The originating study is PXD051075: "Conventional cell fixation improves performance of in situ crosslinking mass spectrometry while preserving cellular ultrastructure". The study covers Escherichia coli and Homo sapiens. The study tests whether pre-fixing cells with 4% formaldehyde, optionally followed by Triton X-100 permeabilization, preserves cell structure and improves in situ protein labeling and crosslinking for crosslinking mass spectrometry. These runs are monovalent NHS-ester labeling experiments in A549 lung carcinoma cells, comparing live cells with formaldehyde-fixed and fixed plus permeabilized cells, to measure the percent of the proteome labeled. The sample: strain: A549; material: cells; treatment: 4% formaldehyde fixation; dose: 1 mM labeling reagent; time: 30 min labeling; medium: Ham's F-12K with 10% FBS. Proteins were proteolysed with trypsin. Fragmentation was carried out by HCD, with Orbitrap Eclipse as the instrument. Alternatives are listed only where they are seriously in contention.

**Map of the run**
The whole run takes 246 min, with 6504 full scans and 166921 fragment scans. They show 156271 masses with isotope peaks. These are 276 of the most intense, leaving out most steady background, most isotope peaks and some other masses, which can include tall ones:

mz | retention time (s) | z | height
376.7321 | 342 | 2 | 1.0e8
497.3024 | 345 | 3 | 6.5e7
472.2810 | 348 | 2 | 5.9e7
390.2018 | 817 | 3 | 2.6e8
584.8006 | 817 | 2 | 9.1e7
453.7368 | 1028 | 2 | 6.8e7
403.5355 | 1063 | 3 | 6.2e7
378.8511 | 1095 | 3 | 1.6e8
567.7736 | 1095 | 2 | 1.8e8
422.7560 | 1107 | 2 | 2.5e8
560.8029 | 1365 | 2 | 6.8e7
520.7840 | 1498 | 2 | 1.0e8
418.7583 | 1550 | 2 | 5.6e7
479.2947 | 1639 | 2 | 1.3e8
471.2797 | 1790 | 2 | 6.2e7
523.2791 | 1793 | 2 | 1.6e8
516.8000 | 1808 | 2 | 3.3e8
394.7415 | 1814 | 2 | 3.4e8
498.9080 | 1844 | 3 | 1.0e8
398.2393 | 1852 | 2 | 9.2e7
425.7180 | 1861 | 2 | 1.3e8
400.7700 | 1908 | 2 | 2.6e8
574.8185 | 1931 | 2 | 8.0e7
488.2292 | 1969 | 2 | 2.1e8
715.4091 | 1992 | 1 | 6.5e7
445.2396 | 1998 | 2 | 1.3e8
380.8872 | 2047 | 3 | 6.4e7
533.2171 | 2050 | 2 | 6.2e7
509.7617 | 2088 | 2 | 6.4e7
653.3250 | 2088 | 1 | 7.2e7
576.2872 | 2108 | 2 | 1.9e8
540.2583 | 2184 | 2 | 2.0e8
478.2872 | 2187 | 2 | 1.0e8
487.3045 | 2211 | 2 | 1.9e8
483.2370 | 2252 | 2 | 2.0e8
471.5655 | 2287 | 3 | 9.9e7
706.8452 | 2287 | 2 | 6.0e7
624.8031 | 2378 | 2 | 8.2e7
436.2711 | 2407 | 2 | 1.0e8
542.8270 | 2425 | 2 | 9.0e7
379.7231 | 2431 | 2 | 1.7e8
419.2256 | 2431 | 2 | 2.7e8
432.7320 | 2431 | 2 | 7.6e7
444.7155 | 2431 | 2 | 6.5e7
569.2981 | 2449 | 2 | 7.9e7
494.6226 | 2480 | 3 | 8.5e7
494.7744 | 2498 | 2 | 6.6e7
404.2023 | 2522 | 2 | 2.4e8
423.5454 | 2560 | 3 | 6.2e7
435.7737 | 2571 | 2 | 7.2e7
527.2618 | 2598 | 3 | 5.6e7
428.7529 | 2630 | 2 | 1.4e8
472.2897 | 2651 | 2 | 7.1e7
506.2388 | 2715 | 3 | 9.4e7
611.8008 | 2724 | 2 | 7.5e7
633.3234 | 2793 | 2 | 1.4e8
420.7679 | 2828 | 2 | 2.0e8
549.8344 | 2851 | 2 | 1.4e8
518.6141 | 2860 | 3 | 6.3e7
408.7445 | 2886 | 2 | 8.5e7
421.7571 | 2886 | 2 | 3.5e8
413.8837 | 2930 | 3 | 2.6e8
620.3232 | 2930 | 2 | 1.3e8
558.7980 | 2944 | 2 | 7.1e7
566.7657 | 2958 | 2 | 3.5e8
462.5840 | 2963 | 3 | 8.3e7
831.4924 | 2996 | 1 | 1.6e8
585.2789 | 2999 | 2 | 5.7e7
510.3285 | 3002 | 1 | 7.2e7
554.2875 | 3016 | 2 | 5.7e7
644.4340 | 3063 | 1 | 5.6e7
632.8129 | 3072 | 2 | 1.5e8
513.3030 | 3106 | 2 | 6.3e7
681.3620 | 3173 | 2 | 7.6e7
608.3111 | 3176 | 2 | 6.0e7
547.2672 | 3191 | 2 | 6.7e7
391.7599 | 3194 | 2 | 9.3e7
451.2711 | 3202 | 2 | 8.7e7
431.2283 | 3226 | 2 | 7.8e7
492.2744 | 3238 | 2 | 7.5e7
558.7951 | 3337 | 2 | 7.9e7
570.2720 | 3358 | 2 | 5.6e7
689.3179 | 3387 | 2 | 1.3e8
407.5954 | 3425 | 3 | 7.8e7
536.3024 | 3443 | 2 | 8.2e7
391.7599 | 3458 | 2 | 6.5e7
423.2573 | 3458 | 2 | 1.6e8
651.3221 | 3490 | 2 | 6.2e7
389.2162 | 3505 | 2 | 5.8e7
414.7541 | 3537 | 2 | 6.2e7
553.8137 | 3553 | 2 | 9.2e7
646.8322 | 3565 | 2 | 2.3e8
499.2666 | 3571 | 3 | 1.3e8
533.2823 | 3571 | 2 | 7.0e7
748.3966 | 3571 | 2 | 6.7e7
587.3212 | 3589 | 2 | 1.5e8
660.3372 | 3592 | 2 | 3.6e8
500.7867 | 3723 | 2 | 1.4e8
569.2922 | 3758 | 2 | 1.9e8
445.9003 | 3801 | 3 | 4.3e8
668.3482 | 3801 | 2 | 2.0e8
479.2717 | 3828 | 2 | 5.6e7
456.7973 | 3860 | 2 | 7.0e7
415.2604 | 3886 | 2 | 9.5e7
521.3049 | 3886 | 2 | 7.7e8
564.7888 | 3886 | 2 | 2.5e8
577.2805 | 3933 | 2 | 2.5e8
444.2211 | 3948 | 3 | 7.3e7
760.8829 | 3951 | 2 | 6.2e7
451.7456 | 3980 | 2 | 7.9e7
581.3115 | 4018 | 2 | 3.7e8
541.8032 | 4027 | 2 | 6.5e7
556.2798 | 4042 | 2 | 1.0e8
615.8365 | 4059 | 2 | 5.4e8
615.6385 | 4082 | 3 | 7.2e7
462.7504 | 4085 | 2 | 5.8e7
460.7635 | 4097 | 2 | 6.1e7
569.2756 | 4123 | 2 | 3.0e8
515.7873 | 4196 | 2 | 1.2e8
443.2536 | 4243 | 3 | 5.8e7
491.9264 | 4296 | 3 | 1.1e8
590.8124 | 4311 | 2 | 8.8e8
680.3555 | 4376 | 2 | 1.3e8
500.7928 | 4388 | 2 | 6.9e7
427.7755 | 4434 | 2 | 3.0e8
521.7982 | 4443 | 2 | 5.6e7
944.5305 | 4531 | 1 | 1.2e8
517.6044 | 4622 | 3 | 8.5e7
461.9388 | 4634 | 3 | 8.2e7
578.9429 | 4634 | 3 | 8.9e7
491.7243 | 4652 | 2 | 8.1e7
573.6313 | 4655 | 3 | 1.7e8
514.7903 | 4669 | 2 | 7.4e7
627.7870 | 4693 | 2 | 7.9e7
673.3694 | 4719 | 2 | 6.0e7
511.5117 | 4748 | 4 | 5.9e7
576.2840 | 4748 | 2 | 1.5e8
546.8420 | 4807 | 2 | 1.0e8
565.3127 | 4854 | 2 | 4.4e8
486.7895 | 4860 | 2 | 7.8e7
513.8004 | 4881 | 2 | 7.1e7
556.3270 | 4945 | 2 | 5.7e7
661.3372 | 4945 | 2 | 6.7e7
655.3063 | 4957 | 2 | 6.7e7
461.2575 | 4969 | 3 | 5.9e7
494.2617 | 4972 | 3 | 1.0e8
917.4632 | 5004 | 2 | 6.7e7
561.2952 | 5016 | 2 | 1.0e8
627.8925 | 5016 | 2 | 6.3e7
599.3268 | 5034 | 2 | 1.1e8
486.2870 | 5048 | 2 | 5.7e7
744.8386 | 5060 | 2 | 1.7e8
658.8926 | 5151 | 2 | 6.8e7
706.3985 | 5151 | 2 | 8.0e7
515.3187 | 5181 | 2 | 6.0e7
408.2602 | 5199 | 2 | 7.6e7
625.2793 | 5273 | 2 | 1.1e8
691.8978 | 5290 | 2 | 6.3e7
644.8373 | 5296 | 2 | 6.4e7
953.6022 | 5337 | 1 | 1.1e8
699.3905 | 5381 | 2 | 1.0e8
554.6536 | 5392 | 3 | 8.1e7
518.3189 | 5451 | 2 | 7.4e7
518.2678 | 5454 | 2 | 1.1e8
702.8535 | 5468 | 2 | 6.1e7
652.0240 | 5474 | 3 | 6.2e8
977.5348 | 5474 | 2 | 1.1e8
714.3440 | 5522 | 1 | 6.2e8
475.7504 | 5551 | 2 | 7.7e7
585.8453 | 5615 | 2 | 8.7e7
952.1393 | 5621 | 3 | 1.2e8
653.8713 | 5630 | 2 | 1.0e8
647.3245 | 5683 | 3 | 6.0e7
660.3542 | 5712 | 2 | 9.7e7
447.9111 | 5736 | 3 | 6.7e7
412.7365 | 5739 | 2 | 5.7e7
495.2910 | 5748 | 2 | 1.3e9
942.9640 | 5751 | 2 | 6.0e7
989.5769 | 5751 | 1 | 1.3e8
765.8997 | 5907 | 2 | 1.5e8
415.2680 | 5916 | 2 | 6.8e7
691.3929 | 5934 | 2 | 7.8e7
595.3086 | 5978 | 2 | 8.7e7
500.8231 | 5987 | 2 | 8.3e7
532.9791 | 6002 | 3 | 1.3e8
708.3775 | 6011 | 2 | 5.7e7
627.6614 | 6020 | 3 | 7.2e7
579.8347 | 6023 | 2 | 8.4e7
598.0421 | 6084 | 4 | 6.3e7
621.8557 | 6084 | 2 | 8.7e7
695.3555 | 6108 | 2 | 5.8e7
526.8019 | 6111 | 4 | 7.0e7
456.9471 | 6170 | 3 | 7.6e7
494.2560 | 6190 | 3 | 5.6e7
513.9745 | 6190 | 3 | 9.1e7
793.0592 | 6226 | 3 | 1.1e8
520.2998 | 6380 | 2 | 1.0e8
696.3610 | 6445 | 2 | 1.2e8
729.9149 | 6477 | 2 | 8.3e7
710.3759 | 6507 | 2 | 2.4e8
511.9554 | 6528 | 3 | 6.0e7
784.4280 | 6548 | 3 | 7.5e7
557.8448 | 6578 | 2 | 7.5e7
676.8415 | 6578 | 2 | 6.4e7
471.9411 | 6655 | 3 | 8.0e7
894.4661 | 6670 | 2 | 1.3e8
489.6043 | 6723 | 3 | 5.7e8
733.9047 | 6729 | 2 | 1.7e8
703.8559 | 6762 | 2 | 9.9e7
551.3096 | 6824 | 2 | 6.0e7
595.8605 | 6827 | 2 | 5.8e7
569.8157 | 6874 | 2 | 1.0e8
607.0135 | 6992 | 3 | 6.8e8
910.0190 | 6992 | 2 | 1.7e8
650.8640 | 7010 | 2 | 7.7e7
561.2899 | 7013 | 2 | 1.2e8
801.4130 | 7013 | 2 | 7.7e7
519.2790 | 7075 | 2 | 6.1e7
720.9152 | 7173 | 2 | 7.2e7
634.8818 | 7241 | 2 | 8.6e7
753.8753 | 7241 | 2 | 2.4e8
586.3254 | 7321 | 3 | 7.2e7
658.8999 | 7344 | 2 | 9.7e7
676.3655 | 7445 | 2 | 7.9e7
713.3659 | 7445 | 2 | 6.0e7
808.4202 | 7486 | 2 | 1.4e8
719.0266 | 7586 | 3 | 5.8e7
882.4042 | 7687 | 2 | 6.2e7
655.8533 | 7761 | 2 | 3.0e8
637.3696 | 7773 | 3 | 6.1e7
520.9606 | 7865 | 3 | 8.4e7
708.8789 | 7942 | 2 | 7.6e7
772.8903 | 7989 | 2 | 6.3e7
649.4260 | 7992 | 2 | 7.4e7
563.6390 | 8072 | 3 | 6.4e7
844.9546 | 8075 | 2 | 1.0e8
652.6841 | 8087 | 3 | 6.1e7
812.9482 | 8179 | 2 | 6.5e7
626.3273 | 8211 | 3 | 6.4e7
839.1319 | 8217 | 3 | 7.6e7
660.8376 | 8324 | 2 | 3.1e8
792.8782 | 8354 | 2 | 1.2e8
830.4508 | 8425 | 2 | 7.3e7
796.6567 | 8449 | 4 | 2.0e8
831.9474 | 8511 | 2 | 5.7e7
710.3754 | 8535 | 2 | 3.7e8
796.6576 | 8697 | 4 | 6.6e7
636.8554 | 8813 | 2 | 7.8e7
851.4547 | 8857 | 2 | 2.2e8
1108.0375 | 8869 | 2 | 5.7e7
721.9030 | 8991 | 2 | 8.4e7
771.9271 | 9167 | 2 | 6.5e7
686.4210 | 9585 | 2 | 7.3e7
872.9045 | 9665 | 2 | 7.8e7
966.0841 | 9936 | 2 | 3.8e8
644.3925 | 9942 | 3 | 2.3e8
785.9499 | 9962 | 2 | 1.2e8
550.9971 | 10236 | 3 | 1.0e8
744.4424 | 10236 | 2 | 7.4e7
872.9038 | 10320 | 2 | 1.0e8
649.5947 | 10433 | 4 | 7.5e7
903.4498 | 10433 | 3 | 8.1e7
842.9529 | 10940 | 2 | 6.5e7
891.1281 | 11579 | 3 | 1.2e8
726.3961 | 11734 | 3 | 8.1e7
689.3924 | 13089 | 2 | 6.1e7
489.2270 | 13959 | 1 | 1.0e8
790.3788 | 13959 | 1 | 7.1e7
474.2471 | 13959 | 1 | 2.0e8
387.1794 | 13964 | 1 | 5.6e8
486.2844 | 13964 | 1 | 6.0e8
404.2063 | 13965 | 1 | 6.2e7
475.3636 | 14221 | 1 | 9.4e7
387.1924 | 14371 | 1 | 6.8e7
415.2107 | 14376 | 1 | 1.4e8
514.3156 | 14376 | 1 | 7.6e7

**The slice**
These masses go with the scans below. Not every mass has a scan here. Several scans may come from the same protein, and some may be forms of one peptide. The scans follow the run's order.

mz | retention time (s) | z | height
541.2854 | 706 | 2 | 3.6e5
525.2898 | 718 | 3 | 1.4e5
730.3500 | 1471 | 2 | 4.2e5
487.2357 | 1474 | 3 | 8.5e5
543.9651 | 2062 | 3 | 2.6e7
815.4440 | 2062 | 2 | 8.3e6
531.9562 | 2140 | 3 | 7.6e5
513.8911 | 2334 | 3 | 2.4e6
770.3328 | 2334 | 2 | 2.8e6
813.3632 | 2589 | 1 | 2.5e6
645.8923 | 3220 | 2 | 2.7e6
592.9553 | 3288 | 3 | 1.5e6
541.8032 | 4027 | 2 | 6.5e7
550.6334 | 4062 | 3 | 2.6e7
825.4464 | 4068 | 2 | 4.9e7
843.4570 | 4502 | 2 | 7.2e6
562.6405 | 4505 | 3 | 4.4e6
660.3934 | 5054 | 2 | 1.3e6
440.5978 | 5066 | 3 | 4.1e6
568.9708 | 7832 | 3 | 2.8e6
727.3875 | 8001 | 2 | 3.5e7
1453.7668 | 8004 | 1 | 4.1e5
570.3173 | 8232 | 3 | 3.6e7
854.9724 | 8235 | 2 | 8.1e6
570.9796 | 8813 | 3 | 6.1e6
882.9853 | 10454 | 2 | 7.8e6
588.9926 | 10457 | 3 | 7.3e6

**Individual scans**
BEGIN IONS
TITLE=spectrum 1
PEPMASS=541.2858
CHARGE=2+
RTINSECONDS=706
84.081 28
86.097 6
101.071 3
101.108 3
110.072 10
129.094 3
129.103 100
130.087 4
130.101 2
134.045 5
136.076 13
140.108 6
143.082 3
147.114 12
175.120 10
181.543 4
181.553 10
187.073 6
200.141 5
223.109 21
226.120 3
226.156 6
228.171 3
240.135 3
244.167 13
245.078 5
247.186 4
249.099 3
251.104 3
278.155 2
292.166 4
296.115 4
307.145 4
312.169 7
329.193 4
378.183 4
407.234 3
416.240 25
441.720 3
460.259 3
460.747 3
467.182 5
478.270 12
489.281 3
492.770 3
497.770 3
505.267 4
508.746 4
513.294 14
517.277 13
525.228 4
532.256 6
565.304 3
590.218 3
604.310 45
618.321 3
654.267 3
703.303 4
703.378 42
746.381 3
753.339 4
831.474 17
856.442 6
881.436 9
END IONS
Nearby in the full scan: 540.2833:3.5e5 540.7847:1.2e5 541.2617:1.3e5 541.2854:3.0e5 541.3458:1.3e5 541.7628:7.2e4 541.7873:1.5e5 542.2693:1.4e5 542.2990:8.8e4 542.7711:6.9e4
Possible identities:
1) SYKVSTSGPR	very high
Annotated peaks: immonium K-NH3 84.081, immonium K 101.108, immonium Y 136.076, y(1) 175.120, a(2) 223.109, b(2) 251.104, y(3)-NH3 312.169, y(3) 329.193, y(8)-H2O++ 407.234, y(8)++ 416.240, b(4)-H2O 460.259, b(4) 478.270, y(9)++ 497.770, y(5) 517.277, b(5) 565.304, y(6) 604.310, y(7) 703.378, y(8) 831.474

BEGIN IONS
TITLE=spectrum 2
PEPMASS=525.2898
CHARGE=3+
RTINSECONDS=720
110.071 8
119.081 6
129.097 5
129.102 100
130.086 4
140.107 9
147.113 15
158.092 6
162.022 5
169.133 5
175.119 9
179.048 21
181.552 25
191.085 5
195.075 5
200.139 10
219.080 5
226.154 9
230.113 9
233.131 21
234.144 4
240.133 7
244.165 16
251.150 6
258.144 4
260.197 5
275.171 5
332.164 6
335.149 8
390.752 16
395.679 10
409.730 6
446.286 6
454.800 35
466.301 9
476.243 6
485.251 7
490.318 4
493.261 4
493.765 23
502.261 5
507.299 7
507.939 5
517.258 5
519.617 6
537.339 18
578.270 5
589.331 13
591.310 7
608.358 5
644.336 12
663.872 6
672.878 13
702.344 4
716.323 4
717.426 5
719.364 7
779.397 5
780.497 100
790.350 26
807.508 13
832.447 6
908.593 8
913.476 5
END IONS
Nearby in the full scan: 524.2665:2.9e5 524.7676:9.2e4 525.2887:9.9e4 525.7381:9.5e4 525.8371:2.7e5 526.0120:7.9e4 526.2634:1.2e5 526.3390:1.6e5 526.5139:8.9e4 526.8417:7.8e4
Possible identities:
1) TQEKEQIKTLNNK	high
Annotated peaks: y(1)-H2O 129.102, y(1)-NH3 130.086, y(1) 147.113, b(2) 230.113, parent-NH3+++ 519.617, y(5) 589.331, y(10)++ 608.358, y(11)-H2O++ 663.872, y(11)++ 672.878, y(6) 717.426

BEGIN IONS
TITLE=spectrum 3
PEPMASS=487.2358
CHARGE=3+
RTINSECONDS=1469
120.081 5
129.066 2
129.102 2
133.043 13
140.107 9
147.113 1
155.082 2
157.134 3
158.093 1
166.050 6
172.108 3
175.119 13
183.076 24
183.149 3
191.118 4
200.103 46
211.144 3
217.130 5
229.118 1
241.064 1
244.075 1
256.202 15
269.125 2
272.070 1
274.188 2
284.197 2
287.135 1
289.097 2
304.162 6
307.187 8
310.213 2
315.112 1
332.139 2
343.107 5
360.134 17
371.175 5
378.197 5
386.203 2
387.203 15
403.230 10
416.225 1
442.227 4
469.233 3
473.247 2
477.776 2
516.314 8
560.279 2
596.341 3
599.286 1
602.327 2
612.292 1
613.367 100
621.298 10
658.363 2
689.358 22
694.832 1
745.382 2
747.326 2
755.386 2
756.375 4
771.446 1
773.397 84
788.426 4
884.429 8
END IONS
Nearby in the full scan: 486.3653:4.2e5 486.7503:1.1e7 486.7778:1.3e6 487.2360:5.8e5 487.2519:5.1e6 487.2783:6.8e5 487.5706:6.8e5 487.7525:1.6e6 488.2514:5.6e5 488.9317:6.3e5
Possible identities:
1) AFSSRSYTSGPGSR	high
Annotated peaks: immonium F 120.081, y(1)-NH3 158.093, y(1) 175.119, a(2) 191.118, y(4)-NH3++ 200.103, y(4) 416.225, y(5) 473.247, y(6) 560.279, y(12)-H2O++ 612.292, y(12)++ 621.298, y(13)++ 694.832
Probable co-eluting peptide: AQC[Carbamidomethyl]PIVER, charge 2, m/z 486.75; its peaks: y(2) 304.162, b(3) 360.134, y(3) 403.230, y(4) 516.314, y(5) 613.367, y(6) 773.397

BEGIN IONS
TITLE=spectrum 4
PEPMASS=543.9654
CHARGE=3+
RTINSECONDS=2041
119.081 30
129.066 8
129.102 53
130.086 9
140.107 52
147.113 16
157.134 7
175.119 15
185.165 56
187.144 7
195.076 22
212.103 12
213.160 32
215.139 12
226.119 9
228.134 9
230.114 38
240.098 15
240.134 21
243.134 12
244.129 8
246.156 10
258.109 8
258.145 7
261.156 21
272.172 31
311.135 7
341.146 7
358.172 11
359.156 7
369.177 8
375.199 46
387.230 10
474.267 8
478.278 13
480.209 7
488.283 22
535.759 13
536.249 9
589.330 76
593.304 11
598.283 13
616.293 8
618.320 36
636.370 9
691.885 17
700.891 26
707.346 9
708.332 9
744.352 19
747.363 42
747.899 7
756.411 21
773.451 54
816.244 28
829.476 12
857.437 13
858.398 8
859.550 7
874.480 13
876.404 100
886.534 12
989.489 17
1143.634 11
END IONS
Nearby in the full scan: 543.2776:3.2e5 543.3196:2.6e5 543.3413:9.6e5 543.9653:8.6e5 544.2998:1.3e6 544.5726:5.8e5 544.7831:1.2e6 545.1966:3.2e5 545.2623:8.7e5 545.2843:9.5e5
Against scan 2, the neutral mass is about 56.03 Da heavier. The peaks in common include that scan's b(2), y(1) and y(5). Moved by the same mass, divided by the ion's charge: that scan's y(6) to 773.451, y(10)++ to 636.370, y(11)++ to 700.891.
Possible identities:
1) TQEKEQIK[Propionyl]TLNNK	high
Annotated peaks: y(1)-H2O 129.102, y(1)-NH3 130.086, y(1) 147.113, b(2)-H2O 212.103, b(2) 230.114, b(4)++ 244.129, y(2) 261.156, b(3)-H2O 341.146, y(3)-NH3 358.172, b(3) 359.156, y(3) 375.199, y(6)++ 387.230, y(4) 488.283, y(5) 589.330, b(5)-H2O 598.283, b(5) 616.293, y(10)++ 636.370, y(11)-H2O++ 691.885, y(11)++ 700.891, b(6) 744.352, y(6) 773.451, b(7) 857.437, y(7) 886.534, y(9) 1143.634

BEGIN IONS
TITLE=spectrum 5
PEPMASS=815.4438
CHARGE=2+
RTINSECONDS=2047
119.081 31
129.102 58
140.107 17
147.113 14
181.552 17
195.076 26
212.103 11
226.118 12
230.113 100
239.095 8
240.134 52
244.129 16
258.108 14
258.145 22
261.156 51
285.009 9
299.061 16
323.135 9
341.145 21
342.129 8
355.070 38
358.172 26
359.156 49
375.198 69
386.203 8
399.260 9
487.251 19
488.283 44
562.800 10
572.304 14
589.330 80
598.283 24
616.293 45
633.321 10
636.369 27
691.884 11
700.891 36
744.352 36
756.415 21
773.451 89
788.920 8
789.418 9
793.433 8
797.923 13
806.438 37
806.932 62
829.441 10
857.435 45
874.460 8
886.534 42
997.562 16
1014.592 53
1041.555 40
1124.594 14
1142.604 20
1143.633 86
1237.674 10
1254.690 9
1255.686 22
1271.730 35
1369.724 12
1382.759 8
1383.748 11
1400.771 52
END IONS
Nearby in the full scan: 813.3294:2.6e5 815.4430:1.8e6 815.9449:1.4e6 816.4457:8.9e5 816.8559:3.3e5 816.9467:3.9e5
Same neutral mass as scan 4, in a different charge state and at about the same time. Recurring here: that scan's y(3), y(4), y(5), y(6), y(7), y(9), y(10)++ and y(11)++.
Possible identities:
1) TQEKEQIK[Propionyl]TLNNK	high
Annotated peaks: y(1)-H2O 129.102, y(1) 147.113, b(2)-H2O 212.103, b(2) 230.113, EK-H2O internal 240.134, y(2)-NH3 244.129, QE internal 258.108, EK internal 258.145, y(2) 261.156, b(3)-H2O 341.145, b(3)-NH3 342.129, y(3)-NH3 358.172, b(3) 359.156, y(3) 375.198, QEK internal 386.203, IK[Propionyl]T internal 399.260, b(4) 487.251, y(4) 488.283, b(9)-H2O++ 562.800, y(5)-NH3 572.304, y(5) 589.330, b(5)-H2O 598.283, b(5) 616.293, y(10)++ 636.369, y(11)-H2O++ 691.884, y(11)++ 700.891, b(6) 744.352, y(6) 773.451, parent-H2O++ 806.438, parent-NH3++ 806.932, a(7) 829.441, b(7) 857.435, y(7) 886.534, y(8)-NH3 997.562, y(8) 1014.592, b(8) 1041.555, b(9)-H2O 1124.594, b(9) 1142.604, y(9) 1143.633, b(10)-H2O 1237.674, b(10) 1255.686, y(10) 1271.730, b(11) 1369.724, y(11)-H2O 1382.759, y(11)-NH3 1383.748, y(11) 1400.771

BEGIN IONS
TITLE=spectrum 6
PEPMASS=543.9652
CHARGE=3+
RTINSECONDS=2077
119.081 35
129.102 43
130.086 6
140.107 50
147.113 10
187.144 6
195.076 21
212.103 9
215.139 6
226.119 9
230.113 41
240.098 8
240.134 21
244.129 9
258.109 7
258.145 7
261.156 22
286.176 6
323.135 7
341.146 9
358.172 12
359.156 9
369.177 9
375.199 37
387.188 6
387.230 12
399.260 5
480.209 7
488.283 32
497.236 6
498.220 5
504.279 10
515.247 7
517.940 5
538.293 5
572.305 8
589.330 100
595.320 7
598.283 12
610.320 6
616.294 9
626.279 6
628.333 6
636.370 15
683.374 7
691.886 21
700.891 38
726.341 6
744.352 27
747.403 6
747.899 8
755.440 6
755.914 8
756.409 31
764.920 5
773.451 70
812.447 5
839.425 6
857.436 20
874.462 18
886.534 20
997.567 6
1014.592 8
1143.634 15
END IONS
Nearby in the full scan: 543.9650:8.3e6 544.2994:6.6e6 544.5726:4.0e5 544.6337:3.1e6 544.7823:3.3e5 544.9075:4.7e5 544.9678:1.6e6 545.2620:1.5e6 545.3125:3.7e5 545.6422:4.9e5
Same precursor as scan 4. The peaks in common include scan 4's y(4), y(5), y(6), y(6)++, y(7), y(9), y(10)++ and y(11)++.
Possible identities:
1) TQEKEQIK[Propionyl]TLNNK	high
Annotated peaks: y(1)-H2O 129.102, y(1)-NH3 130.086, y(1) 147.113, TL-CO internal 187.144, b(2)-H2O 212.103, TL internal 215.139, b(2) 230.113, QE-H2O internal 240.098, EK-H2O internal 240.134, b(4)++ 244.129, QE internal 258.109, EK internal 258.145, y(2) 261.156, K[Propionyl]T internal 286.176, b(3)-H2O 341.146, y(3)-NH3 358.172, b(3) 359.156, EKE-H2O internal 369.177, y(3) 375.199, EKE internal 387.188, y(6)++ 387.230, IK[Propionyl]T internal 399.260, y(4) 488.283, QEKE internal 515.247, parent-NH3+++ 538.293, y(5)-NH3 572.305, y(5) 589.330, b(5)-H2O 598.283, b(5) 616.294, y(10)++ 636.370, y(11)-H2O++ 691.886, y(11)++ 700.891, b(6)-H2O 726.341, b(6) 744.352, y(6)-H2O 755.440, y(12)-H2O++ 755.914, y(12)-NH3++ 756.409, y(12)++ 764.920, y(6) 773.451, b(7)-H2O 839.425, b(7) 857.436, y(7) 886.534, y(8)-NH3 997.567, y(8) 1014.592, y(9) 1143.634

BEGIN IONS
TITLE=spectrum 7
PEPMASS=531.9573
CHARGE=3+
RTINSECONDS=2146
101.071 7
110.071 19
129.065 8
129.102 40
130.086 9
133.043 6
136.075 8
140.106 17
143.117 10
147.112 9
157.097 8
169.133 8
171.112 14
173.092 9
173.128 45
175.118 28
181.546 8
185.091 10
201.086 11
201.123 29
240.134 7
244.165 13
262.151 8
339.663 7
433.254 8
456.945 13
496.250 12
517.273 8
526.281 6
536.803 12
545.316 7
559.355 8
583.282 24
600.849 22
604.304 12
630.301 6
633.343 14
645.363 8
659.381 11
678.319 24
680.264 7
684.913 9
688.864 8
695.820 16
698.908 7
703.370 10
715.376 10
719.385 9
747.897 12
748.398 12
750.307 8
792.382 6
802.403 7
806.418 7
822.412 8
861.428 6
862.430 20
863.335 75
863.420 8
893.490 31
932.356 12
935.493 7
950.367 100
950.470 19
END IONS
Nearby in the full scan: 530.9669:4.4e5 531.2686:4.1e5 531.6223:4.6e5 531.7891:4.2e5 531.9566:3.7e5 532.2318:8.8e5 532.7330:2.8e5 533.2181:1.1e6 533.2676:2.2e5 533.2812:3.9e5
Possible identities:
1) VTQKSYK[Propionyl]VSTSGPR	low
2) VTQK[Propionyl]SYKVSTSGPR	low
These differ only in where the modification sits.
Annotated peaks for the first candidate: immonium Q 101.071, immonium Y 136.075, a(2) 173.128, y(1) 175.118, b(2) 201.123, y(5) 517.273, parent-NH3+++ 526.281, y(6) 604.304, b(11)++ 633.343, y(12)-NH3++ 688.864, y(7) 703.370, y(13)++ 747.897, y(13)++ isotope 748.398

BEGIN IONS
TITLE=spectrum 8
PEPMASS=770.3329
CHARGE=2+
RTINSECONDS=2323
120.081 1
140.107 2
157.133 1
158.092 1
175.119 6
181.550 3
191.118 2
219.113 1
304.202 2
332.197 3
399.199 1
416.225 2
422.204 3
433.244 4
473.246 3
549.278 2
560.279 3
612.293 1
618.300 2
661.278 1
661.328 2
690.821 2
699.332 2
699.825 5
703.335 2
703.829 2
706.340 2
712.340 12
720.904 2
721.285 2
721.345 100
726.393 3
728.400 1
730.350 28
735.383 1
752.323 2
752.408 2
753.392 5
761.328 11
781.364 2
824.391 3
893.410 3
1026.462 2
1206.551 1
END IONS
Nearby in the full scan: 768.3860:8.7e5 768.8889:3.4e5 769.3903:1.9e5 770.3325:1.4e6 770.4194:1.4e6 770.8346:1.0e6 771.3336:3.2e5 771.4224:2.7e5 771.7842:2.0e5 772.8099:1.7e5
Against scan 3, the neutral mass is about 79.97 Da heavier. Shared peaks include scan 3's y(1), y(4), y(5) and y(6). Shifted by that mass, divided by the ion's charge: scan 3's y(12)++ to 661.278.
Possible identities:
1) AFSSRS[Phospho]YTSGPGSR	high
Annotated peaks: immonium F 120.081, y(1)-NH3 158.092, y(1) 175.119, a(2) 191.118, b(2) 219.113, y(4)-NH3 399.199, y(4) 416.225, y(5) 473.246, b(5) 549.278, y(6) 560.279, y(12)-H3PO4++ 612.293, b(6)-H3PO4 618.300, y(12)++ 661.278, y(7) 661.328, parent-H3PO4++ 721.345, parent-H2O++ 761.328, b(7)-H3PO4 781.364, y(8) 824.391, y(9)-H3PO4 893.410, b(10)-H3PO4 1026.462

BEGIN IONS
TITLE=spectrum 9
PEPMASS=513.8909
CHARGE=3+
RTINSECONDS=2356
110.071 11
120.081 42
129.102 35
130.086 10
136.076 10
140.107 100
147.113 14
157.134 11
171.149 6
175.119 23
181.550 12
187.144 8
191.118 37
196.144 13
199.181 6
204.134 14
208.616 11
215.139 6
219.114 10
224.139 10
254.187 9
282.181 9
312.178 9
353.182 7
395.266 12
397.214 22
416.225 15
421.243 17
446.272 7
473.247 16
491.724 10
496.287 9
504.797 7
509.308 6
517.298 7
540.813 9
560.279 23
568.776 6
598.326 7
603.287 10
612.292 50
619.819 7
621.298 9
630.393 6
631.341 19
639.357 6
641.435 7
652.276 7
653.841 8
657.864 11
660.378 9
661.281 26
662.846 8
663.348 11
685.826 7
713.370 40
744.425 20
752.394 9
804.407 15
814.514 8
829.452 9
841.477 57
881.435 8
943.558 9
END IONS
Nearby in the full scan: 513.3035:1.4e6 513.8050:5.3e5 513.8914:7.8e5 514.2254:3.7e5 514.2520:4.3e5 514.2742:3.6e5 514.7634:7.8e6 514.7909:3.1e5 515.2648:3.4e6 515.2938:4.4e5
Possible identities:
1) AFSSRS[Phospho]YTSGPGSR	very low
2) AFSSRSYT[Phospho]SGPGSR	very low
3) AFSS[Phospho]RSYTSGPGSR	very low
These differ only in where the modification sits.
Annotated peaks for the first candidate: immonium F 120.081, immonium Y 136.076, y(1) 175.119, a(2) 191.118, y(4)++ 208.616, b(2) 219.114, y(4) 416.225, y(5) 473.247, y(6) 560.279, y(11)-H3PO4++ 568.776, y(12)-H3PO4++ 612.292, y(12)-H2O++ 652.276, y(12)++ 661.281, y(13)-H3PO4++ 685.826

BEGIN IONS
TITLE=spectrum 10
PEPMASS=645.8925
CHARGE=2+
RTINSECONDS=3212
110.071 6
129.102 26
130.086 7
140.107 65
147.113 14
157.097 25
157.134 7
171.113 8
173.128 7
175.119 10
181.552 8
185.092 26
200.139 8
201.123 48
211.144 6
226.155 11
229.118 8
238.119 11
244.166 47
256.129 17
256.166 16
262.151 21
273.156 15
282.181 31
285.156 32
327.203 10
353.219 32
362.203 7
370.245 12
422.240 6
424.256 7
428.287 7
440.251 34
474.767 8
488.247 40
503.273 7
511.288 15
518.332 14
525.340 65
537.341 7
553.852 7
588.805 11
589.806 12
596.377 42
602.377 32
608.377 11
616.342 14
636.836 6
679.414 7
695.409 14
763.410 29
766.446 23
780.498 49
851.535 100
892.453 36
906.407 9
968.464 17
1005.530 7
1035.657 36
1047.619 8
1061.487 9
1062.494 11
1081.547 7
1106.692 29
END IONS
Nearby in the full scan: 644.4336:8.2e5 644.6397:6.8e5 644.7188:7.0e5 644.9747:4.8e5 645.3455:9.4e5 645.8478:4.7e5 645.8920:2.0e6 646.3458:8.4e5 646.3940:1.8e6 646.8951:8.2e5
Possible identities: not identified

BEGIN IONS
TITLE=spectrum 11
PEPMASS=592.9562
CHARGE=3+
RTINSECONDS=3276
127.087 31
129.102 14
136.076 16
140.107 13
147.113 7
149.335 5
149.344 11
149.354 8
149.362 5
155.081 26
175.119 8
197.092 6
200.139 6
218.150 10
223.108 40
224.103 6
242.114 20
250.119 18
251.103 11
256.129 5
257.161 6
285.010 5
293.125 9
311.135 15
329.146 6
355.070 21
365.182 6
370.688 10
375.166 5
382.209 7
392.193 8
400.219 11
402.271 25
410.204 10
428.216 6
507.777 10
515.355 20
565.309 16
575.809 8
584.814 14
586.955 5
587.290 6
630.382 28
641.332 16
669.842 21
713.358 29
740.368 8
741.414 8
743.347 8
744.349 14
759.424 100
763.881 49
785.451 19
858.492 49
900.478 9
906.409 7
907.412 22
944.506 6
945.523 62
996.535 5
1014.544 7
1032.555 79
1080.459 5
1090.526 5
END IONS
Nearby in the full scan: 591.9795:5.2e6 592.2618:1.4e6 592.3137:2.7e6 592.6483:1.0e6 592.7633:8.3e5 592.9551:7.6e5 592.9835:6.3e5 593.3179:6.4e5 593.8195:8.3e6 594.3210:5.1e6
Possible identities:
1) SYTSGPGSR[Methyl]ISSSSFSR	very low
Annotated peaks: immonium Y 136.076, y(1) 175.119, a(2) 223.108, SGP-H2O internal 224.103, SGP internal 242.114, b(2) 251.103, y(3)-NH3 392.193, parent-H2O+++ 586.955, parent-H2O+++ isotope 587.290, y(12)++ 641.332, y(13)++ 669.842, y(14)++ 713.358, y(15)++ 763.881, b(11)-NH3 1090.526

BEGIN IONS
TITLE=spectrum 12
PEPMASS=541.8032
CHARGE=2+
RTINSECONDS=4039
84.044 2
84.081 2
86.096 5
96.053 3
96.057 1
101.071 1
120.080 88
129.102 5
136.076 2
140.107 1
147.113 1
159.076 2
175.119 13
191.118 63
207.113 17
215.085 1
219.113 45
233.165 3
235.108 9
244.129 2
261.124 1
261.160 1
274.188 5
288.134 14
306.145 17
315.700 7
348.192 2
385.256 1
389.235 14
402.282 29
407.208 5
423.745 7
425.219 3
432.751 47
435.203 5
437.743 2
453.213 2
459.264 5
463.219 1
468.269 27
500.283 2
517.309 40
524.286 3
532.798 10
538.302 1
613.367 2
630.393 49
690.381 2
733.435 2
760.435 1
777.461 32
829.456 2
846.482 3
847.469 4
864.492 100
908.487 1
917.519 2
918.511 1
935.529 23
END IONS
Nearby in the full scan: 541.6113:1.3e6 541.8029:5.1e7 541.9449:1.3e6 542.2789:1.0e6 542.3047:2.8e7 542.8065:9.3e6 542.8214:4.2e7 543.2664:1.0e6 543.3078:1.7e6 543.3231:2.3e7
Possible identities:
1) FASFIDKVR	very high
Annotated peaks: immonium K-NH3 84.081, immonium L/I 86.096, immonium F 120.080, AS internal 159.076, y(1) 175.119, a(2) 191.118, SF-CO internal 207.113, b(2) 219.113, FI-CO internal 233.165, SF internal 235.108, DK internal 244.129, FI internal 261.160, y(2) 274.188, b(3)-H2O 288.134, b(3) 306.145, y(5)++ 315.700, SFI internal 348.192, y(3)-NH3 385.256, y(6)++ 389.235, y(3) 402.282, y(7)-H2O++ 423.745, a(4) 425.219, y(7)++ 432.751, b(4)-H2O 435.203, b(4) 453.213, y(8)-H2O++ 459.264, SFID internal 463.219, y(8)++ 468.269, y(4)-NH3 500.283, y(4) 517.309, parent-H2O++ 532.798, y(5)-NH3 613.367, y(5) 630.393, y(6)-NH3 760.435, y(6) 777.461, y(7)-H2O 846.482, y(7)-NH3 847.469, y(7) 864.492, b(8) 908.487, y(8)-H2O 917.519, y(8)-NH3 918.511, y(8) 935.529

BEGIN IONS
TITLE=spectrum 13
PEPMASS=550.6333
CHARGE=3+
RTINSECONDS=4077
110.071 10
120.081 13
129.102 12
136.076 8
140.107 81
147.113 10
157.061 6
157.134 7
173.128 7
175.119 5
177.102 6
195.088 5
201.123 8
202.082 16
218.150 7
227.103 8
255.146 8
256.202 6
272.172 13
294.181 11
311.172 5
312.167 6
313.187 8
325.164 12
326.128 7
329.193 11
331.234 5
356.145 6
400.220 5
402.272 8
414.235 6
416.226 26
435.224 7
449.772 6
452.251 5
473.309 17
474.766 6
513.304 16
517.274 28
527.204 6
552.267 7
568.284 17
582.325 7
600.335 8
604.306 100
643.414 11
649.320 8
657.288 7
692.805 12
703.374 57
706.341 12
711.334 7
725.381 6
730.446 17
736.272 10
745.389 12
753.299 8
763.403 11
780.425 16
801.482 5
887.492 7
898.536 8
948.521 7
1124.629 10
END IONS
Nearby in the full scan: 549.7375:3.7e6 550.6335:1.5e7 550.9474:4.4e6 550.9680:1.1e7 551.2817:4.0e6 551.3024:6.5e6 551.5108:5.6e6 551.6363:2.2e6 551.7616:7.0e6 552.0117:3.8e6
Relative to scan 1, the neutral mass is about 568.32 Da heavier. Recurring here: that scan's y(1), y(3), y(5), y(6) and y(7).
Possible identities:
1) VTQK[Propionyl]SYK[Propionyl]VSTSGPR	high
Annotated peaks: immonium Y 136.076, a(2) 173.128, y(1) 175.119, b(2) 201.123, y(2)-NH3 255.146, y(2) 272.172, b(3)-H2O 311.172, y(3)-NH3 312.167, QK[Propionyl] internal 313.187, y(3) 329.193, QK[Propionyl]S internal 400.220, TQK[Propionyl] internal 414.235, y(4) 416.226, K[Propionyl]SY internal 435.224, b(4) 513.304, y(5) 517.274, b(5)-H2O 582.325, b(5) 600.335, y(6) 604.306, y(7) 703.374, b(6)-H2O 745.389, b(6) 763.403, y(8) 887.492

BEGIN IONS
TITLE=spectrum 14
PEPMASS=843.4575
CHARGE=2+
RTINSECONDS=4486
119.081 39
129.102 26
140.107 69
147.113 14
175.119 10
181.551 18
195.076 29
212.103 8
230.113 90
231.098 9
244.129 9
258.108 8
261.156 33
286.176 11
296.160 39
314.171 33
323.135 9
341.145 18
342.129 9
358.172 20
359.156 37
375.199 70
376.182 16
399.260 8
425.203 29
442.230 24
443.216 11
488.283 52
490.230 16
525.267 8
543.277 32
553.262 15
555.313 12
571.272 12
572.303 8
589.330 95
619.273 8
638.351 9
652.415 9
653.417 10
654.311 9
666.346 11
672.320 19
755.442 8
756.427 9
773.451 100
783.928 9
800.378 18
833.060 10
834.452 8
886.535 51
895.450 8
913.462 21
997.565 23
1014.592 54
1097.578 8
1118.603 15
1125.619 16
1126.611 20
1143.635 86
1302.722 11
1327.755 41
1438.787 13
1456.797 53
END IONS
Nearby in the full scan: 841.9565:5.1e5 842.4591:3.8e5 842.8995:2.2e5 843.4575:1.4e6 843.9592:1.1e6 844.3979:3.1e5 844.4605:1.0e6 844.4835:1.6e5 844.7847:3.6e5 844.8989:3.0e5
Relative to scan 4, this peptide measures about 56.03 Da heavier. Shared peaks include that scan's y(1), y(2), y(3), y(4), y(5), y(6), y(7) and y(9). Moved by the same mass: that scan's b(5) to 672.320, b(6) to 800.378, b(7) to 913.462.
Possible identities:
1) TQEK[Propionyl]EQIK[Propionyl]TLNNK	high
Annotated peaks: y(1)-H2O 129.102, y(1) 147.113, b(2)-H2O 212.103, b(2) 230.113, y(2)-NH3 244.129, QE internal 258.108, y(2) 261.156, K[Propionyl]T internal 286.176, EK[Propionyl]-H2O internal 296.160, EK[Propionyl] internal 314.171, b(3)-H2O 341.145, b(3)-NH3 342.129, y(3)-NH3 358.172, b(3) 359.156, y(3) 375.199, IK[Propionyl]T internal 399.260, EK[Propionyl]E-H2O internal 425.203, QEK[Propionyl] internal 442.230, EK[Propionyl]E internal 443.216, y(4) 488.283, b(4)-H2O 525.267, b(4) 543.277, K[Propionyl]EQI internal 555.313, QEK[Propionyl]E internal 571.272, y(5)-NH3 572.303, y(5) 589.330, b(5)-H2O 654.311, b(5) 672.320, y(6)-H2O 755.442, y(6)-NH3 756.427, y(6) 773.451, y(12)-H2O++ 783.928, b(6) 800.378, parent-H2O++ 834.452, y(7) 886.535, b(7)-H2O 895.450, b(7) 913.462, y(8)-NH3 997.565, y(8) 1014.592, b(8) 1097.578, y(9)-H2O 1125.619, y(9)-NH3 1126.611, y(9) 1143.635, y(10) 1327.755, y(11)-H2O 1438.787, y(11) 1456.797

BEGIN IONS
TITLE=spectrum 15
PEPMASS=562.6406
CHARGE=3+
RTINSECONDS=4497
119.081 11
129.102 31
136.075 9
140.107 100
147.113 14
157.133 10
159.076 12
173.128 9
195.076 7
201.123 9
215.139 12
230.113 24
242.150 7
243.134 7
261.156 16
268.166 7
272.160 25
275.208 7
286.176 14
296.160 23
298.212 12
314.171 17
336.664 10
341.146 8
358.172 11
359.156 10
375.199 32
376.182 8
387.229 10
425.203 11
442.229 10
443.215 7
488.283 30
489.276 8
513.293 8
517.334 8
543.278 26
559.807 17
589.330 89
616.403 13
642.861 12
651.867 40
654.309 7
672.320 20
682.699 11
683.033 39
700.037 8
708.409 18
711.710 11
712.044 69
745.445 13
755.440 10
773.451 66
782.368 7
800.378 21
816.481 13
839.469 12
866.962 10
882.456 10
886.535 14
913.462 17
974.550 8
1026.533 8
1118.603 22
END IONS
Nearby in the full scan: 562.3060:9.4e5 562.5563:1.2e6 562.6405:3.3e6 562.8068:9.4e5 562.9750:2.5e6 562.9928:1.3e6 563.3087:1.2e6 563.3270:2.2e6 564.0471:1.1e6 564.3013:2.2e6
The same neutral mass as scan 14, at another charge and at about the same time. Shared peaks include scan 14's b(7), y(1), y(2), y(3), y(4), y(5), y(6) and y(7).
Possible identities:
1) TQEK[Propionyl]EQIK[Propionyl]TLNNK	high
Annotated peaks: y(1)-H2O 129.102, y(1) 147.113, b(2) 230.113, y(2) 261.156, b(5)++ 336.664, b(3)-H2O 341.146, y(3)-NH3 358.172, b(3) 359.156, y(3) 375.199, y(6)++ 387.229, EK[Propionyl]E-H2O internal 425.203, QEK[Propionyl] internal 442.229, EK[Propionyl]E internal 443.215, y(4) 488.283, b(4) 543.278, y(5) 589.330, b(5)-H2O 654.309, b(5) 672.320, y(6)-H2O 755.440, y(6) 773.451, b(6)-H2O 782.368, b(6) 800.378, y(7) 886.535, b(7) 913.462

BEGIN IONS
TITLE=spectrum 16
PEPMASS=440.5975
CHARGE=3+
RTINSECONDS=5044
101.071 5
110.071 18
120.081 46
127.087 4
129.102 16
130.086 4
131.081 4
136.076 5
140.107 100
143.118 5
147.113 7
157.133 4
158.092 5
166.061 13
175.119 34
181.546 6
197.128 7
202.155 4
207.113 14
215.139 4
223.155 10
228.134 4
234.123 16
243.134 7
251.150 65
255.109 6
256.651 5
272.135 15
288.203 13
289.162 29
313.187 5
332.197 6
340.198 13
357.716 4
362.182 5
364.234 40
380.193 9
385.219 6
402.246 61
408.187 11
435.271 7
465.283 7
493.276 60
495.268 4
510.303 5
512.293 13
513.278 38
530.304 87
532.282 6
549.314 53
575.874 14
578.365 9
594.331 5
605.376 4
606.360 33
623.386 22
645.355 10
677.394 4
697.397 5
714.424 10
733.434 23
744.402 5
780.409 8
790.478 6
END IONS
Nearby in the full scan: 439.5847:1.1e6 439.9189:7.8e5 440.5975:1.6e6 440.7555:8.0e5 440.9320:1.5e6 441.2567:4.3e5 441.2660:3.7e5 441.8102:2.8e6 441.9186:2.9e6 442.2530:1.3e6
Possible identities:
1) IHLEIK[Propionyl]QLNR	high
Annotated peaks: immonium Q 101.071, immonium H 110.071, y(1)-NH3 158.092, y(1) 175.119, LE-CO internal 215.139, a(2) 223.155, LN internal 228.134, LE internal 243.134, b(2) 251.150, y(2)-NH3 272.135, y(2) 289.162, K[Propionyl]Q internal 313.187, y(5)++ 357.716, HLE-H2O internal 362.182, b(3) 364.234, HLE internal 380.193, y(3)-NH3 385.219, y(3) 402.246, a(4) 465.283, b(4) 493.276, y(4)-H2O 512.293, y(4)-NH3 513.278, y(4) 530.304, a(5) 578.365, b(5) 606.360, y(5)-NH3 697.397, y(5) 714.424, b(6) 790.478

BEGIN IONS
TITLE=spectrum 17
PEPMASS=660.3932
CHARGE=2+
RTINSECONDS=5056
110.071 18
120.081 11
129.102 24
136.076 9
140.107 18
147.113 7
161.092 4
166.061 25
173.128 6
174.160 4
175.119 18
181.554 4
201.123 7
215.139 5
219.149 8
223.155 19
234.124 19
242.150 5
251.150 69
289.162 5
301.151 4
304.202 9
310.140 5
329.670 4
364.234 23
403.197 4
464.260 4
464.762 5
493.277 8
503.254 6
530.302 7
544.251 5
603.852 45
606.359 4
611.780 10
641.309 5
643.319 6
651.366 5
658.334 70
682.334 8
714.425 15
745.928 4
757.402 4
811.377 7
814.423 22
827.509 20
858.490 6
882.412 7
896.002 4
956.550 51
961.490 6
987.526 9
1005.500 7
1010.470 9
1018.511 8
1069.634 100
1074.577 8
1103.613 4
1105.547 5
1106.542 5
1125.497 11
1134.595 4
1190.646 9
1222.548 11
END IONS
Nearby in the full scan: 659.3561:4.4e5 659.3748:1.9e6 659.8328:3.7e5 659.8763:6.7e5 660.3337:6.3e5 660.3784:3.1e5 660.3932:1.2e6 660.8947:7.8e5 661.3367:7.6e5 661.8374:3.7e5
Same neutral mass as scan 16, in a different charge state and at about the same time. Recurring here: scan 16's b(2), b(3), b(4), b(5), y(1), y(2), y(4) and y(5).
Possible identities:
1) IHLEIK[Propionyl]QLNR	high
Annotated peaks: immonium H 110.071, y(1) 175.119, a(2) 223.155, QL internal 242.150, b(2) 251.150, y(2) 289.162, b(3) 364.234, b(4) 493.277, y(4) 530.302, y(9)++ 603.852, b(5) 606.359, y(5) 714.425, y(6) 827.509, y(7) 956.550, y(8) 1069.634

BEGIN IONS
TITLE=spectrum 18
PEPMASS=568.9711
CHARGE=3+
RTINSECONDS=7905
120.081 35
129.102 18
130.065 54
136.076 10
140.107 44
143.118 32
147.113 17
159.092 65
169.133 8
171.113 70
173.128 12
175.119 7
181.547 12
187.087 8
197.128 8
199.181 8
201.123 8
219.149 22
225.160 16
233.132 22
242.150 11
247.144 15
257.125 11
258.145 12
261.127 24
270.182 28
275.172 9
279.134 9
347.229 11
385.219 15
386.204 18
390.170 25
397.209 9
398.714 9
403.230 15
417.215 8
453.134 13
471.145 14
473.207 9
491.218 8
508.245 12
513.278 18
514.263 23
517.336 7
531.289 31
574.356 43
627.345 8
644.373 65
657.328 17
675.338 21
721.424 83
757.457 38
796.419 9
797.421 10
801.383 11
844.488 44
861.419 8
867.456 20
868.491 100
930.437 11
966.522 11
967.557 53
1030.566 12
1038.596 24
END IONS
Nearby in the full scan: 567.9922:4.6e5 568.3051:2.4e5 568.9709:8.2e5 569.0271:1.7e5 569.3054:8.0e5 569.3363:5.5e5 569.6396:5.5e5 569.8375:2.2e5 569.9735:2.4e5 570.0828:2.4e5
Possible identities:
1) M[Oxidation]LETK[Propionyl]WSLLQQQK	high
Annotated peaks: y(1)-H2O 129.102, y(1) 147.113, immonium W 159.092, b(2)-CH4SO 197.128, a(2) 233.132, y(2)-NH3 258.145, b(2) 261.127, y(2) 275.172, y(3)-H2O 385.219, y(3)-NH3 386.204, b(3) 390.170, y(3) 403.230, b(4)-H2O 473.207, b(4) 491.218, y(4)-H2O 513.278, y(4)-NH3 514.263, y(4) 531.289, y(5)-NH3 627.345, y(5) 644.373, b(5)-H2O 657.328, b(5) 675.338, y(6) 757.457, b(6)-CH4SO 797.421, y(7) 844.488, b(6) 861.419, b(7)-H2O 930.437, y(8) 1030.566

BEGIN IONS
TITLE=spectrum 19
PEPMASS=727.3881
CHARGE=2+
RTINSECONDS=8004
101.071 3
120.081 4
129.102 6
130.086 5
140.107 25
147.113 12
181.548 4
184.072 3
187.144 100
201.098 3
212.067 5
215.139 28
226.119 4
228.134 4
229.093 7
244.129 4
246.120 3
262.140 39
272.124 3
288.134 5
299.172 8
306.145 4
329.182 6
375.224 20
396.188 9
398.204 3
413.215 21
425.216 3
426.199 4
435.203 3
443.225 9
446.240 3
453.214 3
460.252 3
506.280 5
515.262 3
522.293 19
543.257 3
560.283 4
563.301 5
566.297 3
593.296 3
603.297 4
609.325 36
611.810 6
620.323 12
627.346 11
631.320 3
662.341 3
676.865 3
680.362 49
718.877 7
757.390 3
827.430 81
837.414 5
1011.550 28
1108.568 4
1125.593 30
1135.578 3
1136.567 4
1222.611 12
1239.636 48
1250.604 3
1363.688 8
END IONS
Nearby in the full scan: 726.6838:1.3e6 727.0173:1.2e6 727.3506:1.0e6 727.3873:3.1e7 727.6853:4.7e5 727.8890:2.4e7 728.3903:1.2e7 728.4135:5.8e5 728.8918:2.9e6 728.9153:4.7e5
Possible identities:
1) TLNNK[Propionyl]FASFIDK	high
Annotated peaks: immonium F 120.081, y(1)-H2O 129.102, y(1)-NH3 130.086, y(1) 147.113, a(2) 187.144, NN-CO internal 201.098, b(2) 215.139, LN internal 228.134, NN internal 229.093, y(2)-H2O 244.129, y(2) 262.140, FAS-H2O internal 288.134, NK[Propionyl] internal 299.172, FAS internal 306.145, b(3) 329.182, y(3) 375.224, NNK[Propionyl] internal 413.215, b(4)-H2O 425.216, b(4)-NH3 426.199, b(4) 443.225, NK[Propionyl]F internal 446.240, FASF internal 453.214, y(8)++ 506.280, y(4) 522.293, NNK[Propionyl]F internal 560.283, y(9)++ 563.301, y(5) 609.325, y(10)-NH3++ 611.810, y(10)++ 620.323, b(5) 627.346, y(11)++ 676.865, y(6) 680.362, parent-NH3++ 718.877, b(6)-NH3 757.390, y(7) 827.430, y(8) 1011.550, y(9)-NH3 1108.568, y(9) 1125.593, y(10)-NH3 1222.611, y(10) 1239.636

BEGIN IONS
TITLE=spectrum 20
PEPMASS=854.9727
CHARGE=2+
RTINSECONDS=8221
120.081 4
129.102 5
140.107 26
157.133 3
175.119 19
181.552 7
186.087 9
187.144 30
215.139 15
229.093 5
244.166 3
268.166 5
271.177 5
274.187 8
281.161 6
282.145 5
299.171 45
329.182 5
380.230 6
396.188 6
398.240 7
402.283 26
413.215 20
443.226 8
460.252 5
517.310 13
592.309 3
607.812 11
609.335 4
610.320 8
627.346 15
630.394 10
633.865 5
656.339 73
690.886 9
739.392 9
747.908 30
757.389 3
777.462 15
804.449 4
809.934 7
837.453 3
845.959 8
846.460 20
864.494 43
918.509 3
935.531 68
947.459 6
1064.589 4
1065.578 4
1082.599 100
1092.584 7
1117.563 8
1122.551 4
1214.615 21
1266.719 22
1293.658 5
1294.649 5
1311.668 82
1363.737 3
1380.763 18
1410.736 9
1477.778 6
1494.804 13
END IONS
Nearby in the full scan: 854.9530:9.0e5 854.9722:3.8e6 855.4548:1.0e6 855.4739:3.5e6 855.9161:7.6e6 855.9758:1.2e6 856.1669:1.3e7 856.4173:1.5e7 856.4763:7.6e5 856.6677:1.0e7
Compared with scan 19, this peptide measures about 255.17 Da heavier. The peaks in common include that scan's b(2), b(3), b(4) and b(5). Shifted by that mass: that scan's y(1) to 402.283 (y(3) here), y(2) to 517.310 (y(4) here), y(3) to 630.394 (y(5) here), y(4) to 777.462 (y(6) here), y(5) to 864.494 (y(7) here).
Possible identities:
1) TLNNK[Propionyl]FASFIDKVR	high
Annotated peaks: immonium F 120.081, y(1) 175.119, a(2) 187.144, b(2) 215.139, NN internal 229.093, NK[Propionyl]-CO internal 271.177, y(2) 274.187, NK[Propionyl] internal 299.171, b(3) 329.182, y(3) 402.283, NNK[Propionyl] internal 413.215, b(4) 443.226, y(4) 517.310, b(5)-H2O 609.335, b(5)-NH3 610.320, b(5) 627.346, y(5) 630.394, y(10)++ 633.865, y(11)++ 690.886, y(12)-NH3++ 739.392, y(12)++ 747.908, b(6)-NH3 757.389, y(6) 777.462, y(13)++ 804.449, parent-NH3++ 846.460, y(7) 864.494, y(8)-NH3 918.509, y(8) 935.531, y(9)-H2O 1064.589, y(9)-NH3 1065.578, y(9) 1082.599, y(10) 1266.719, y(11)-NH3 1363.737, y(11) 1380.763, y(12)-NH3 1477.778, y(12) 1494.804

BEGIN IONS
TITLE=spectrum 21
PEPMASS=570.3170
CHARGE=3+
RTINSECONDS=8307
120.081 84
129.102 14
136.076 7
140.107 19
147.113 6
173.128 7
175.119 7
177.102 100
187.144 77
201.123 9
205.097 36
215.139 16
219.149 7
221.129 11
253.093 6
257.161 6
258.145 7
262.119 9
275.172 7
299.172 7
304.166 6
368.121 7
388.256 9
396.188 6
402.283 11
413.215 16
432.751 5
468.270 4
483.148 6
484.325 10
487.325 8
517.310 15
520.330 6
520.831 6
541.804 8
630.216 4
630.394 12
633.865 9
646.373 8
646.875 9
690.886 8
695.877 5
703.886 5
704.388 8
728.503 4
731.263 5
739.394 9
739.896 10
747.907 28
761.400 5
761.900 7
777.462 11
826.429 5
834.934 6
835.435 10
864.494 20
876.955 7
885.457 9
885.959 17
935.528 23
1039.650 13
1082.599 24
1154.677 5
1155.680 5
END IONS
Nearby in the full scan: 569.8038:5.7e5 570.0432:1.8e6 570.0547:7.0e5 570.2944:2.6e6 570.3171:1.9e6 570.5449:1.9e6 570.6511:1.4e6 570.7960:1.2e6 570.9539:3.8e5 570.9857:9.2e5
Same neutral mass as scan 20, in a different charge state. Recurring here: that scan's y(5), y(6), y(7), y(8), y(9), y(10)++, y(11)++ and y(12)++.
Possible identities:
1) TLNNK[Propionyl]FASFIDKVR	high
Annotated peaks: immonium F 120.081, y(1) 175.119, a(2) 187.144, b(2) 215.139, y(2)-NH3 257.161, NK[Propionyl] internal 299.172, y(3) 402.283, NNK[Propionyl] internal 413.215, y(7)++ 432.751, y(8)++ 468.270, y(4) 517.310, y(9)++ 541.804, y(5) 630.394, y(10)++ 633.865, y(11)++ 690.886, y(12)-NH3++ 739.394, y(12)-NH3++ isotope 739.896, y(12)++ 747.907, y(6) 777.462, y(7) 864.494, y(8) 935.528, y(9) 1082.599

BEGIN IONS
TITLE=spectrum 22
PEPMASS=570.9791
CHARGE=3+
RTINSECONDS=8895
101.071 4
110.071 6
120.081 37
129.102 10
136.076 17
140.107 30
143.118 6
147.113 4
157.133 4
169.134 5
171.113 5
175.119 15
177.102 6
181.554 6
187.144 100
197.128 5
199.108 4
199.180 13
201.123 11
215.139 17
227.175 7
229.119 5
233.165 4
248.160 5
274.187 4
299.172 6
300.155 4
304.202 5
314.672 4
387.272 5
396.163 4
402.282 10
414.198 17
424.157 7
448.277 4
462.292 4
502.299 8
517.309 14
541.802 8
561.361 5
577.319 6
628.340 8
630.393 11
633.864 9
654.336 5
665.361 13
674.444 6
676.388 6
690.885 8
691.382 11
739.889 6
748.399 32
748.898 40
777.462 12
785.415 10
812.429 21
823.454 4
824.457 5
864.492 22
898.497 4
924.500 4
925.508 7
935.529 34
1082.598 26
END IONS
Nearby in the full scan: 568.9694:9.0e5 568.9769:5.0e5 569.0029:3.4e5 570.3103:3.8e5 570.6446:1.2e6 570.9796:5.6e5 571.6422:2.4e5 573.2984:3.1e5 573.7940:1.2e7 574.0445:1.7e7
Compared with scan 20, this peptide measures about 1.98 Da heavier. Recurring here: that scan's y(2), y(3), y(4), y(5), y(6), y(7), y(8) and y(9). Shifted by that mass, divided by the ion's charge: that scan's y(12)++ to 748.898.
Possible identities:
1) TLNNK[Carboxymethyl]FASFIDKVR	moderate
Annotated peaks: immonium F 120.081, y(1) 175.119, a(2) 187.144, b(2)-H2O 197.128, ID-CO internal 201.123, b(2) 215.139, ID internal 229.119, y(2) 274.187, y(3) 402.282, y(4) 517.309, y(9)++ 541.802, y(5) 630.393, y(12)-H2O++ 739.889, y(12)++ 748.898, y(6) 777.462, y(7) 864.492, y(8) 935.529, y(9) 1082.598

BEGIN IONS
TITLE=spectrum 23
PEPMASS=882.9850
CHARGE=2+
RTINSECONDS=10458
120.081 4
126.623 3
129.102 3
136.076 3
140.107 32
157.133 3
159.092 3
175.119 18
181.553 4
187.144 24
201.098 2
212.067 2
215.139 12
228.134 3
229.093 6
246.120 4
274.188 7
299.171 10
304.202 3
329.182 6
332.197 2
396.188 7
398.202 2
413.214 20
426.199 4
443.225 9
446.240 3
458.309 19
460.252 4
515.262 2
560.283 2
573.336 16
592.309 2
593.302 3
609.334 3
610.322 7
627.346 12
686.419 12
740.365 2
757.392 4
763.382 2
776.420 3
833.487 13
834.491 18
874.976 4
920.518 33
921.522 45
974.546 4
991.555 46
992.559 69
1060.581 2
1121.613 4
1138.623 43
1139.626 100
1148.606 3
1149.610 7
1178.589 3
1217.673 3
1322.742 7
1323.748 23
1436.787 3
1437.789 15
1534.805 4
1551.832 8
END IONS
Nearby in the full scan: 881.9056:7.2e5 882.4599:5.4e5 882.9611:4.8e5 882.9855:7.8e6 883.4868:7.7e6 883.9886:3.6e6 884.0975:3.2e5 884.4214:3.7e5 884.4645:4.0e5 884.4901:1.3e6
Compared with scan 20, this peptide measures about 56.02 Da heavier. Recurring here: scan 20's b(2), b(3), b(4), b(5), y(1) and y(2). Moved by the same mass: scan 20's y(3) to 458.309, y(4) to 573.336, y(5) to 686.419, y(6) to 833.487, y(7) to 920.518.
Possible identities:
1) TLNNK[Propionyl]FASFIDK[Propionyl]VR	high
Annotated peaks: immonium F 120.081, y(1) 175.119, a(2) 187.144, NN-CO internal 201.098, b(2) 215.139, LN internal 228.134, NN internal 229.093, y(2) 274.188, NK[Propionyl] internal 299.171, K[Propionyl]F-CO internal 304.202, b(3) 329.182, K[Propionyl]F internal 332.197, NNK[Propionyl] internal 413.214, b(4)-NH3 426.199, b(4) 443.225, NK[Propionyl]F internal 446.240, y(3) 458.309, NNK[Propionyl]F internal 560.283, y(4) 573.336, b(5)-H2O 609.334, b(5)-NH3 610.322, b(5) 627.346, y(5) 686.419, b(6)-NH3 757.392, y(6) 833.487, y(7) 920.518, y(8) 991.555, y(9) 1138.623, y(10) 1322.742, y(11) 1436.787

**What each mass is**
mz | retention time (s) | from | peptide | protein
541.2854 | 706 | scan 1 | SYKVSTSGPR | KRT8 (or a close relative)
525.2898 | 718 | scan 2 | TQEKEQIKTLNNK | KRT8 (or a close relative)
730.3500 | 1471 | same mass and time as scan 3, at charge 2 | AFSSRSYTSGPGSR | KRT8 (or a close relative)
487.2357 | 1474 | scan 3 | AFSSRSYTSGPGSR | KRT8 (or a close relative)
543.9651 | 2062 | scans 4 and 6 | TQEKEQIK[Propionyl]TLNNK | KRT8 (or a close relative)
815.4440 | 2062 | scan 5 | TQEKEQIK[Propionyl]TLNNK | KRT8 (or a close relative)
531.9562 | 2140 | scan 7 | VTQKSYK[Propionyl]VSTSGPR (site uncertain) | KRT8 (or a close relative)
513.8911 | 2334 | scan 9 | AFSSRS[Phospho]YTSGPGSR (site uncertain) | KRT8 (or a close relative)
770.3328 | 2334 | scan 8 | AFSSRS[Phospho]YTSGPGSR | KRT8 (or a close relative)
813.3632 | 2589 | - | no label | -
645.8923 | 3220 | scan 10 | no label | -
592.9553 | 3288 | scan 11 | SYTSGPGSR[Methyl]ISSSSFSR (only a guess) | KRT8 (or a close relative), if the peptide is right
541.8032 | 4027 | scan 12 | FASFIDKVR | KRT8 (or a close relative)
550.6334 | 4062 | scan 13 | VTQK[Propionyl]SYK[Propionyl]VSTSGPR | KRT8 (or a close relative)
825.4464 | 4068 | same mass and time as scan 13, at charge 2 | VTQK[Propionyl]SYK[Propionyl]VSTSGPR | KRT8 (or a close relative)
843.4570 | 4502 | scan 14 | TQEK[Propionyl]EQIK[Propionyl]TLNNK | KRT8 (or a close relative)
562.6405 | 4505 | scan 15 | TQEK[Propionyl]EQIK[Propionyl]TLNNK | KRT8 (or a close relative)
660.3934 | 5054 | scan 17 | IHLEIK[Propionyl]QLNR | LMAN1
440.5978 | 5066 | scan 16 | IHLEIK[Propionyl]QLNR | LMAN1
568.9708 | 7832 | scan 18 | M[Oxidation]LETK[Propionyl]WSLLQQQK | KRT8 (or a close relative)
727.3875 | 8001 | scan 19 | TLNNK[Propionyl]FASFIDK | KRT8 (or a close relative)
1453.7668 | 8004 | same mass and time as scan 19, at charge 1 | TLNNK[Propionyl]FASFIDK | KRT8 (or a close relative)
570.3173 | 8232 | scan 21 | TLNNK[Propionyl]FASFIDKVR | KRT8 (or a close relative)
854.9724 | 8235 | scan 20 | TLNNK[Propionyl]FASFIDKVR | KRT8 (or a close relative)
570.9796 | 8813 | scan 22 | TLNNK[Carboxymethyl]FASFIDKVR (uncertain) | KRT8 (or a close relative), if the peptide is right
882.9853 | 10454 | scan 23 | TLNNK[Propionyl]FASFIDK[Propionyl]VR | KRT8 (or a close relative)
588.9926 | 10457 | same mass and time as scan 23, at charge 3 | TLNNK[Propionyl]FASFIDK[Propionyl]VR | KRT8 (or a close relative)

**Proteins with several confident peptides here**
- Scans 1, 2, 3, 4, 5, 6, 7, 8, 9, 12, 13, 14, 15, 18, 19, 20, 21 and 23: 8 peptides of Keratin, type II cytoskeletal 8 (KRT8, P05787). These scans cover residues 5-32, 89-110 and 118-130 of its 483 residues. 3 of the peptides could also come from a close relative. Scans 11 and 22 may belong here too.